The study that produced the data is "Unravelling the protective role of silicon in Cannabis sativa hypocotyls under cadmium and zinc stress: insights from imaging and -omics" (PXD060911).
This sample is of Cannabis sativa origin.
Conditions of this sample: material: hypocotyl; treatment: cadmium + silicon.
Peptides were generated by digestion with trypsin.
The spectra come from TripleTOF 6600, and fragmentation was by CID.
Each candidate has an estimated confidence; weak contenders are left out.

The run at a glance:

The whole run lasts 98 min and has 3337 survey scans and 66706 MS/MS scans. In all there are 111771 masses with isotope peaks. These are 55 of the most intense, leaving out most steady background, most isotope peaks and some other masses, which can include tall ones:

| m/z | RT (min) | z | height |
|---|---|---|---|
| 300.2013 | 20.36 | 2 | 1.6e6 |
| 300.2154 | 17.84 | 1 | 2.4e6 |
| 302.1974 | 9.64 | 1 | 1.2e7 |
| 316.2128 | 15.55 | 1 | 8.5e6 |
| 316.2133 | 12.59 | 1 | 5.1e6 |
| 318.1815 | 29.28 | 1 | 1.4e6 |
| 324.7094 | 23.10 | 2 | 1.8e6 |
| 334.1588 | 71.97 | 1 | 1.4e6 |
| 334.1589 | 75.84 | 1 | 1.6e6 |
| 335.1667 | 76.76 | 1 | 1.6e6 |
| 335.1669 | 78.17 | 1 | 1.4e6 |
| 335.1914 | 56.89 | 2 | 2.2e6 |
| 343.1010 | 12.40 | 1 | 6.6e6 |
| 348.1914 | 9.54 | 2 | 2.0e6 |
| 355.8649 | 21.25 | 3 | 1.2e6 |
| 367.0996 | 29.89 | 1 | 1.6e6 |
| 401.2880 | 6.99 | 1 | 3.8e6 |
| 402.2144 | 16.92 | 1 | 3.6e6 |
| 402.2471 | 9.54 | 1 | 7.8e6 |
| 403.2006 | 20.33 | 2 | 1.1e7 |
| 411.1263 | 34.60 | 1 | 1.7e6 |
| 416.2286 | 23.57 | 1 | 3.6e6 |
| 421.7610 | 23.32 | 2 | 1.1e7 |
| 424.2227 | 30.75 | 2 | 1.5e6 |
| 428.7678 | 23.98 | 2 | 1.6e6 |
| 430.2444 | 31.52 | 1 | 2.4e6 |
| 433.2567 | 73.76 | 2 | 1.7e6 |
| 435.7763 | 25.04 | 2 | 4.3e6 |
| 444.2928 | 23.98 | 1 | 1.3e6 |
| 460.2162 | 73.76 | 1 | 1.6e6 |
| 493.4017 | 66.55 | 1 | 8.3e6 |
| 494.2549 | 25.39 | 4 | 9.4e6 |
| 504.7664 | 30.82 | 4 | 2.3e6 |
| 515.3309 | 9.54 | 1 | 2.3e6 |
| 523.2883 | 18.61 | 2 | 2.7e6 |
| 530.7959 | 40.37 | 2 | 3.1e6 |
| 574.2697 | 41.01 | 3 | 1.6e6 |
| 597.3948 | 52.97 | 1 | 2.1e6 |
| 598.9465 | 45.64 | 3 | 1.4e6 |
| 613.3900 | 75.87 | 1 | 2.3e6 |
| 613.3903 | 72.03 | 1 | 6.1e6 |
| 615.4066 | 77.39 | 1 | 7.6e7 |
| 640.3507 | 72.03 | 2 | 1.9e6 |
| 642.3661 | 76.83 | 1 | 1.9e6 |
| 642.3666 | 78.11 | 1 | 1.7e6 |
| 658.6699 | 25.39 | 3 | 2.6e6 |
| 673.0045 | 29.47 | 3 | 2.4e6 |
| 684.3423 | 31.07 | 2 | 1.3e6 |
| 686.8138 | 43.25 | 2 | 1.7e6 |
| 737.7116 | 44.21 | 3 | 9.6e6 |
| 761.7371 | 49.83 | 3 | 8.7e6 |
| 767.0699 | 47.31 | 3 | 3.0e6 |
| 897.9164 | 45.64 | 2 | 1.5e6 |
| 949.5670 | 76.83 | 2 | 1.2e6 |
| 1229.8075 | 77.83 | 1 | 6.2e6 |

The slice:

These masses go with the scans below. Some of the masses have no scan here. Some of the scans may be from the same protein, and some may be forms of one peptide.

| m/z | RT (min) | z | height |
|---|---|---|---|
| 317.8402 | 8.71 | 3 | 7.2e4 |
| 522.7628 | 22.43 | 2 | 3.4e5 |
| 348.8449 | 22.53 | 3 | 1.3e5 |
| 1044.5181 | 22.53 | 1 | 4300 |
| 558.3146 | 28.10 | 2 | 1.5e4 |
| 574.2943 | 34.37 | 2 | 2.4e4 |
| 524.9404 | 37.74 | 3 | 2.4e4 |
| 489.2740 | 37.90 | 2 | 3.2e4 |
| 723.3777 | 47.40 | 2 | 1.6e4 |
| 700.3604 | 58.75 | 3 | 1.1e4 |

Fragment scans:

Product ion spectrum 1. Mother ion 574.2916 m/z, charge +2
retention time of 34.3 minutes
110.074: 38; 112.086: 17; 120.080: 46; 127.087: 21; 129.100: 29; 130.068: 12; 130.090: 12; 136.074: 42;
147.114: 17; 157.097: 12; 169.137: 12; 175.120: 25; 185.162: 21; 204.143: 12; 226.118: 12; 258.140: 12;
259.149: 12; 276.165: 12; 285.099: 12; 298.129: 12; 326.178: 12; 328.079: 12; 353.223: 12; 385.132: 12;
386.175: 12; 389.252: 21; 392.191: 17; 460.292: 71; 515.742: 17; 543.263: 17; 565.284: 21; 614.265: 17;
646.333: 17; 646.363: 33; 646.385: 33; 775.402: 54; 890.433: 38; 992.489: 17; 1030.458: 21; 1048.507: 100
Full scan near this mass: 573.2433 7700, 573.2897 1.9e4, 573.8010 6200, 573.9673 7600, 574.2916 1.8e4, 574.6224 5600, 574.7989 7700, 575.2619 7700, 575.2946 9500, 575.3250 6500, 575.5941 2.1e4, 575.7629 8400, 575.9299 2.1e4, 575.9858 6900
Explained peaks: 175.12 (y1 +R) | 276.17 (y2 +T) | 389.25 (y3 +L) | 460.29 (y4 +A) | 646.36 (y5 +W) | 775.40 (y6 +E) | 890.43 (y7 +D) | 1048.51 (y9 +GT) | 157.10 (b2 +VG) | 258.14 (b3 +T) | 515.74 (y9-H2O^2) | 129.10 (a2) | 565.28 (prec-H2O^2) | 112.09 (immonium R-NH3)
Possible identities:
1. VGTDEWALTR, very high, 99%
Protein: Annexin (F8388_020175, A0A7J6HZ01)

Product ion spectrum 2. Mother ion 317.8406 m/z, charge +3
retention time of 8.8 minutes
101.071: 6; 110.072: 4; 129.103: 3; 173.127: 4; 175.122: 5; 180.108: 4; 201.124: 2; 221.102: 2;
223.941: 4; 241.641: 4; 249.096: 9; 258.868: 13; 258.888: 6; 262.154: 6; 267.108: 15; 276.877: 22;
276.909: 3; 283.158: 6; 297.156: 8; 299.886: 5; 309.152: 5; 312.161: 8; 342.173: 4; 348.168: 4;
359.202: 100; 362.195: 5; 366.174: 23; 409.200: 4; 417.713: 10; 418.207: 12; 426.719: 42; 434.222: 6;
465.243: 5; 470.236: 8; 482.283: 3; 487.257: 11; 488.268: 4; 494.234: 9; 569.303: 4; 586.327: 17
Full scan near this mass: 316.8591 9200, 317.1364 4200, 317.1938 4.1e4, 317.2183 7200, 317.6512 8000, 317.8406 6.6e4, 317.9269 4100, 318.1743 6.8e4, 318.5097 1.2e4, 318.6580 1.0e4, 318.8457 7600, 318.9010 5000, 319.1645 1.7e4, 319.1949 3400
Explained peaks: 175.12 (y1 +R) | 262.15 (y2 +S) | 359.20 (y3 +P) | 180.11 (y3^2) | 487.26 (y4 +Q) | 586.33 (y5 +V) | 362.20 (y6^2 +H) | 426.72 (y7^2 +E) | 366.17 (b3 +VEH) | 465.24 (b4 +V) | 297.16 (b5^2 +Q) | 342.17 (y3-NH3) | 470.24 (y4-NH3) | 569.30 (y5-NH3) | 417.71 (y7-H2O^2) | 418.21 (y7-NH3^2) | 348.17 (b3-H2O) | 201.12 (a2) | 312.16 (prec-NH3^3) | 249.10 (EH-H2O internal) | 267.11 (EH internal) | 494.23 (EHVQ internal) | 101.07 (immonium Q) | 110.07 (immonium H)
Possible identities:
1. VEHVQPSR, very high, 99%
Protein: 60S ribosomal protein L21 (F8388_004186, A0A7J6E7E2)

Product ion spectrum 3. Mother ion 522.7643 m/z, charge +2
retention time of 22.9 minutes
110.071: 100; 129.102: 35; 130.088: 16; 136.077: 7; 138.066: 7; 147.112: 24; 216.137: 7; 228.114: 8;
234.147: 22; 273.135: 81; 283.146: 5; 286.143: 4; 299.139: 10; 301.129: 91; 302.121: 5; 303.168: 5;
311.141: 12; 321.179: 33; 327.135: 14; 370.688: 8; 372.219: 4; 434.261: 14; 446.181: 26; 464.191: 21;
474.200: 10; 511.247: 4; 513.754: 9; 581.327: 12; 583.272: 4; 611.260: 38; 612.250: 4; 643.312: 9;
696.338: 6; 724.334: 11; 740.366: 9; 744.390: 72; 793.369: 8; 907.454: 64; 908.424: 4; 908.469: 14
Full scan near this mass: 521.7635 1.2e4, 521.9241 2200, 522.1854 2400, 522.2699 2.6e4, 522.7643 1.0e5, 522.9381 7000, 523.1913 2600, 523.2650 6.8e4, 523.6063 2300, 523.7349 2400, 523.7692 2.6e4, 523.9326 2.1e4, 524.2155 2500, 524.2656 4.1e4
Explained peaks: 147.11 (y1 +K) | 234.15 (y2 +S) | 321.18 (y3 +S) | 434.26 (y4 +I) | 581.33 (y5 +F) | 744.39 (y6 +Y) | 907.45 (y7 +Y) | 301.13 (b2 +HY) | 464.19 (b3 +Y) | 611.26 (b4 +F) | 129.10 (y1-H2O) | 130.09 (y1-NH3) | 216.14 (y2-H2O) | 303.17 (y3-H2O) | 446.18 (b3-H2O) | 793.37 (b6-H2O) | 273.14 (a2) | 513.75 (prec-H2O^2) | 299.14 (YY-CO internal) | 327.14 (YY internal) | 474.20 (YYF internal) | 110.07 (immonium H) | 136.08 (immonium Y)
Possible identities:
1. HYYFISSK, very high, 99%
Protein: chorismate mutase (G4B88_015726, A0A7J6H6C0)

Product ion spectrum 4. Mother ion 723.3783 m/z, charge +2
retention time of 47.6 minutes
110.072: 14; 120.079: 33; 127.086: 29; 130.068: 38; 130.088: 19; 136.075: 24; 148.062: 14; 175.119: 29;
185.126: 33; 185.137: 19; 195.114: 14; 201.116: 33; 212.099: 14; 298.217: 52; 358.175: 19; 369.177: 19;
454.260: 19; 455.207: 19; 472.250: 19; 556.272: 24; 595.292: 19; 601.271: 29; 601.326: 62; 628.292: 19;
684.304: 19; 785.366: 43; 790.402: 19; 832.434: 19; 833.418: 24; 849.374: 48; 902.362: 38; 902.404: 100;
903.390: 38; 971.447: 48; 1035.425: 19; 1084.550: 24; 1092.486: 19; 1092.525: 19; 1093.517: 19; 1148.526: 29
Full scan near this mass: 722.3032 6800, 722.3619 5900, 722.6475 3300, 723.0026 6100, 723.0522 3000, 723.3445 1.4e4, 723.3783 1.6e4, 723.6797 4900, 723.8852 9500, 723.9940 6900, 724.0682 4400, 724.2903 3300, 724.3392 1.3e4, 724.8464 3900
Explained peaks: 175.12 (y1 +R) | 472.25 (y4 +PAE) | 849.37 (y7 +TM(+15.99)E) | 1148.53 (y9 +LW) | 185.13 (b2 +AL) | 298.22 (b3 +L) | 358.18 (y3-NH3)
Possible identities:
1. ALLLWTM(+15.99)EPAER, high, 90%
Protein: Annexin (F8388_020175, A0A7J6HZ01)

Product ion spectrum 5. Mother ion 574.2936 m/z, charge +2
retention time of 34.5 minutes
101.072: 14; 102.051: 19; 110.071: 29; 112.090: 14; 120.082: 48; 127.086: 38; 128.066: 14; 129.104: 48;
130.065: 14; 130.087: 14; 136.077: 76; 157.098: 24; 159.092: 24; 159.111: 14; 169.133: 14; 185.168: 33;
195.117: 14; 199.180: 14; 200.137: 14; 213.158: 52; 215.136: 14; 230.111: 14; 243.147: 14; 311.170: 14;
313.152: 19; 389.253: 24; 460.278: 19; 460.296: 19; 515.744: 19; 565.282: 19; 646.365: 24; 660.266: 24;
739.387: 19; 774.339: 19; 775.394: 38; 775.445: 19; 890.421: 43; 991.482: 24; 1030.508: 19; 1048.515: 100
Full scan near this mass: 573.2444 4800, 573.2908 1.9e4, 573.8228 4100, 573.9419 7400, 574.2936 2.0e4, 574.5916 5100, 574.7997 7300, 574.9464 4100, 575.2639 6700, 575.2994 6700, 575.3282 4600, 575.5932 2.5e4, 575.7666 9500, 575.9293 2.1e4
Same precursor as scan 1 and at about the same time. Shared peaks include that scan's b2, y3, y4, y5, y7 and y9.
Explained peaks: 389.25 (y3 +LTR) | 460.30 (y4 +A) | 646.37 (y5 +W) | 890.42 (y7 +DE) | 991.48 (y8 +T) | 1048.52 (y9 +G) | 157.10 (b2 +VG) | 1030.51 (y9-H2O) | 515.74 (y9-H2O^2) | 129.10 (a2) | 565.28 (prec-H2O^2) | 159.09 (immonium W)
Possible identities:
1. VGTDEWALTR, very high, 99%
Protein: Annexin (F8388_020175, A0A7J6HZ01)

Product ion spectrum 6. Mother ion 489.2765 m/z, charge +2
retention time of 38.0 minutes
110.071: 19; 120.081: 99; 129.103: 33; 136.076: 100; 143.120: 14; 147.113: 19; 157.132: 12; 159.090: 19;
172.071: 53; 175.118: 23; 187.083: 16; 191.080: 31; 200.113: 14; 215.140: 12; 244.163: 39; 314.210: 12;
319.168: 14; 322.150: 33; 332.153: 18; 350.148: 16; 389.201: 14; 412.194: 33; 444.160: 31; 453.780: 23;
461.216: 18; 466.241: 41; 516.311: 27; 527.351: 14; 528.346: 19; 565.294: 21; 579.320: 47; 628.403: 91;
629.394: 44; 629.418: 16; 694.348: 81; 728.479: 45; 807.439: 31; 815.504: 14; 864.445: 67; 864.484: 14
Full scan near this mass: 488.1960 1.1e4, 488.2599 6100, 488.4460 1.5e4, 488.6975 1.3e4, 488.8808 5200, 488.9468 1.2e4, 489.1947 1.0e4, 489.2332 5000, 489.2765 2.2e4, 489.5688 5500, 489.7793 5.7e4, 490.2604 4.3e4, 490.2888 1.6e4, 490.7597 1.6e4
Explained peaks: 147.11 (y1 +K) | 244.16 (y2 +P) | 527.35 (y5 +IVA) | 628.40 (y6 +T) | 350.15 (b2 +YW) | 129.10 (y1-H2O) | 322.15 (a2) | 136.08 (immonium Y) | 159.09 (immonium W)
Possible identities:
1. YWTIVAPK, high, 95%
Protein: Beta-galactosidase (F8388_003784, A0A7J6DUW7)

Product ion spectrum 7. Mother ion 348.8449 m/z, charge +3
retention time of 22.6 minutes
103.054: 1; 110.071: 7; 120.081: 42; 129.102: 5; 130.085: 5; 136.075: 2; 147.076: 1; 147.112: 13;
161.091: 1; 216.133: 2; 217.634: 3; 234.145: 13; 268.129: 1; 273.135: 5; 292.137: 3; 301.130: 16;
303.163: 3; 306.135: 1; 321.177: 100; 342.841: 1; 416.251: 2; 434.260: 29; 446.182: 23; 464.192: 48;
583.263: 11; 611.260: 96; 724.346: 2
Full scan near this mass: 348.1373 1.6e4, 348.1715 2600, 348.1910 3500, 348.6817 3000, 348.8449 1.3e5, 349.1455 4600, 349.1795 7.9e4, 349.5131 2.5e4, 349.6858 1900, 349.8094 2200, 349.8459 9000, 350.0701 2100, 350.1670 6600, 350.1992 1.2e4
Same neutral mass as scan 3, at another charge and at about the same time. The peaks in common include that scan's b2, b3, b4, y1, y2, y3 and y4.
Explained peaks: 147.11 (y1 +K) | 234.15 (y2 +S) | 321.18 (y3 +S) | 161.09 (y3^2) | 434.26 (y4 +I) | 217.63 (y4^2) | 301.13 (b2 +HY) | 464.19 (b3 +Y) | 611.26 (b4 +F) | 306.14 (b4^2) | 724.35 (b5 +I) | 129.10 (y1-H2O) | 130.09 (y1-NH3) | 216.13 (y2-H2O) | 303.16 (y3-H2O) | 416.25 (y4-H2O) | 446.18 (b3-H2O) | 273.14 (a2) | 583.26 (a4) | 342.84 (prec-H2O^3) | 110.07 (immonium H) | 120.08 (immonium F) | 136.08 (immonium Y)
Possible identities:
1. HYYFISSK, very high, 99%
Protein: chorismate mutase (G4B88_015726, A0A7J6H6C0)

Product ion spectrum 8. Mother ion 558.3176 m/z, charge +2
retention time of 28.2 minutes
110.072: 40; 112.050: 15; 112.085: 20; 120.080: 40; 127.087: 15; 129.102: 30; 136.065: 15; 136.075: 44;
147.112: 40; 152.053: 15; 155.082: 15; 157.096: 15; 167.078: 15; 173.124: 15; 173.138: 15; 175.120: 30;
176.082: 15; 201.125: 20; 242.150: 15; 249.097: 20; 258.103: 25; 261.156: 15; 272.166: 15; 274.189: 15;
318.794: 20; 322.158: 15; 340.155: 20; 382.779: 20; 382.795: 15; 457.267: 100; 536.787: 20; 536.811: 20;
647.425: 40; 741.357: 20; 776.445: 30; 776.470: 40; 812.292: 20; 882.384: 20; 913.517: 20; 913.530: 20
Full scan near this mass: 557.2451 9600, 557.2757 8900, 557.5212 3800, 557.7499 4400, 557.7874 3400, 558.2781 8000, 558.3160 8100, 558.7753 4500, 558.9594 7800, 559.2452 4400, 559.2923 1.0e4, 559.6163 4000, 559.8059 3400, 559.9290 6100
Explained peaks: 175.12 (y1 +R) | 274.19 (y2 +V) | 647.43 (y5 +LFL) | 776.47 (y6 +E) | 913.53 (y7 +H) | 457.27 (y7^2) | 110.07 (immonium H) | 120.08 (immonium F)
Possible identities:
1. TTHELFLVR, very high, 99%
Protein: Annexin (F8388_020175, A0A7J6HZ01)

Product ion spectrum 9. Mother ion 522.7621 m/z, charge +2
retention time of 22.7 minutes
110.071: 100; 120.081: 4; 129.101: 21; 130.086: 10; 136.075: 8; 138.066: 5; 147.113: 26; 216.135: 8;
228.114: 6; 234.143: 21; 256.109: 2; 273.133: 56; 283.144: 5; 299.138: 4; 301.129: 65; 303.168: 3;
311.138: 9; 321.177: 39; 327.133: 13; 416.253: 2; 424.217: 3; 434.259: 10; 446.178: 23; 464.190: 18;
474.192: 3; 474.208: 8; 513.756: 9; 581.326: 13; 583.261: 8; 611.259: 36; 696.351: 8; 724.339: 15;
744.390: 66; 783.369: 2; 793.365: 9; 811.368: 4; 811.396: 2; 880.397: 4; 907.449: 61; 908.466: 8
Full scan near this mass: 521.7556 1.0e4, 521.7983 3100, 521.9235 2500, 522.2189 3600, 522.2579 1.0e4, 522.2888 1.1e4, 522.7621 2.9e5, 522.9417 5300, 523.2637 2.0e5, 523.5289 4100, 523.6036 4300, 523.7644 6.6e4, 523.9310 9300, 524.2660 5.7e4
The same neutral mass as scan 7, at another charge and at about the same time. Shared peaks include scan 7's b2, b3, b4, b5, y1, y2, y3 and y4.
Explained peaks: 147.11 (y1 +K) | 234.14 (y2 +S) | 321.18 (y3 +S) | 434.26 (y4 +I) | 581.33 (y5 +F) | 744.39 (y6 +Y) | 907.45 (y7 +Y) | 301.13 (b2 +HY) | 464.19 (b3 +Y) | 611.26 (b4 +F) | 724.34 (b5 +I) | 811.37 (b6 +S) | 129.10 (y1-H2O) | 130.09 (y1-NH3) | 216.14 (y2-H2O) | 303.17 (y3-H2O) | 416.25 (y4-H2O) | 446.18 (b3-H2O) | 793.37 (b6-H2O) | 880.40 (b7-H2O) | 273.13 (a2) | 583.26 (a4) | 696.35 (a5) | 513.76 (prec-H2O^2) | 283.14 (YF-CO internal) | 299.14 (YY-CO internal) | 311.14 (YF internal) | 327.13 (YY internal) | 110.07 (immonium H) | 120.08 (immonium F) | 136.08 (immonium Y)
Possible identities:
1. HYYFISSK, very high, 99%
Protein: chorismate mutase (G4B88_015726, A0A7J6H6C0)

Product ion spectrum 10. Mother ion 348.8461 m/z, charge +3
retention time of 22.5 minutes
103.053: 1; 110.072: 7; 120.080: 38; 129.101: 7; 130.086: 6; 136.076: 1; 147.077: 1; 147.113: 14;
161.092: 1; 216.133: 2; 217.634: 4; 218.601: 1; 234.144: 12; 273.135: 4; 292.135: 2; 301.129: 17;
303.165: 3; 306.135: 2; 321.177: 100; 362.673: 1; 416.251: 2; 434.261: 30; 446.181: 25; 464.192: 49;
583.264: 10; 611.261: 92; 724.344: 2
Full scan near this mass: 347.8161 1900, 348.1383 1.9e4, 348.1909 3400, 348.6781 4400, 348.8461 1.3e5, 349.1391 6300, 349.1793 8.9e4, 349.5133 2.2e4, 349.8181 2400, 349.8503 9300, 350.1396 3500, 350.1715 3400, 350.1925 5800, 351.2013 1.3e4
Same neutral mass as scan 3, in a different charge state and at about the same time. The peaks in common include that scan's b2, b3, b4, y1, y2, y3 and y4.
Explained peaks: 147.11 (y1 +K) | 234.14 (y2 +S) | 321.18 (y3 +S) | 161.09 (y3^2) | 434.26 (y4 +I) | 217.63 (y4^2) | 301.13 (b2 +HY) | 464.19 (b3 +Y) | 611.26 (b4 +F) | 306.14 (b4^2) | 724.34 (b5 +I) | 362.67 (b5^2) | 129.10 (y1-H2O) | 130.09 (y1-NH3) | 216.13 (y2-H2O) | 303.17 (y3-H2O) | 416.25 (y4-H2O) | 446.18 (b3-H2O) | 273.14 (a2) | 583.26 (a4) | 110.07 (immonium H) | 120.08 (immonium F) | 136.08 (immonium Y)
Possible identities:
1. HYYFISSK, very high, 99%
Protein: chorismate mutase (G4B88_015726, A0A7J6H6C0)

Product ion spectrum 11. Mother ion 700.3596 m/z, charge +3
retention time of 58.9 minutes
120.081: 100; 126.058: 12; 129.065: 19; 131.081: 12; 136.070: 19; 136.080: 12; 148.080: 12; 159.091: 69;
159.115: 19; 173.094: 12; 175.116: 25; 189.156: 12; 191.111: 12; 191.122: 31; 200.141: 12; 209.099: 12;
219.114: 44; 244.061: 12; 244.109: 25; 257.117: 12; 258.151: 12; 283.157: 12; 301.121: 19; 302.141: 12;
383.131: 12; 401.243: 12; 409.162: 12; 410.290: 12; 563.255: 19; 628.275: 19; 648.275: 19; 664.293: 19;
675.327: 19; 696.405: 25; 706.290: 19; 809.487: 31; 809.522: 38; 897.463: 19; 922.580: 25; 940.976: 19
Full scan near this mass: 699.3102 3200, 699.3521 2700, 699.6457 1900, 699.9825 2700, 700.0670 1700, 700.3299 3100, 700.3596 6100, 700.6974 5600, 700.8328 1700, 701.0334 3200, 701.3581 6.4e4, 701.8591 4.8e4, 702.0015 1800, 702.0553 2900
Explained peaks: 175.12 (y1 +R) | 696.41 (y6) | 809.49 (y7 +I) | 922.58 (y8 +I) | 940.98 (y17^2) | 219.11 (b2 +AF) | 648.28 (b6) | 148.08 (y2-NH3^2) | 120.08 (immonium F) | 159.09 (immonium W)
Possible identities:
1. AFEGWGTNEGQIISILAHR, high, 90%
Protein: Annexin (F8388_020175, A0A7J6HZ01)

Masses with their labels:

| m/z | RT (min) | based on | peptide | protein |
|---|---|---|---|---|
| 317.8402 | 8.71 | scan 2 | VEHVQPSR | 60S ribosomal protein L21 (A0A7J6E7E2) |
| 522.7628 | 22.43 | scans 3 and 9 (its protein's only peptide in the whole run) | HYYFISSK | chorismate mutase (A0A7J6H6C0) (rests on one peptide) |
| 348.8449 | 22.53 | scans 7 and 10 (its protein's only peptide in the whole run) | HYYFISSK | chorismate mutase (A0A7J6H6C0) (rests on one peptide) |
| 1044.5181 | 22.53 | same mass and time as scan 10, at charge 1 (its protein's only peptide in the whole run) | HYYFISSK | chorismate mutase (A0A7J6H6C0) (rests on one peptide) |
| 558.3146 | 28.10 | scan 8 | TTHELFLVR | Annexin (A0A7J6HZ01) |
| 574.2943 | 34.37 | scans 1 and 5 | VGTDEWALTR | Annexin (A0A7J6HZ01) |
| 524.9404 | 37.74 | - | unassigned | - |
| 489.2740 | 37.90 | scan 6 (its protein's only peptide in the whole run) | YWTIVAPK | Beta-galactosidase (A0A7J6DUW7) (rests on one peptide) |
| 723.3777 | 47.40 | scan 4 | ALLLWTM(+15.99)EPAER | Annexin (A0A7J6HZ01) |
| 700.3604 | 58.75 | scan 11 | AFEGWGTNEGQIISILAHR | Annexin (A0A7J6HZ01) |

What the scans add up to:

- Scans 1, 4, 5, 8 and 11: 4 peptides of Annexin (F8388_020175, A0A7J6HZ01). These scans cover residues 23-41, 76-87, 114-122 and 258-267 of its 317 residues.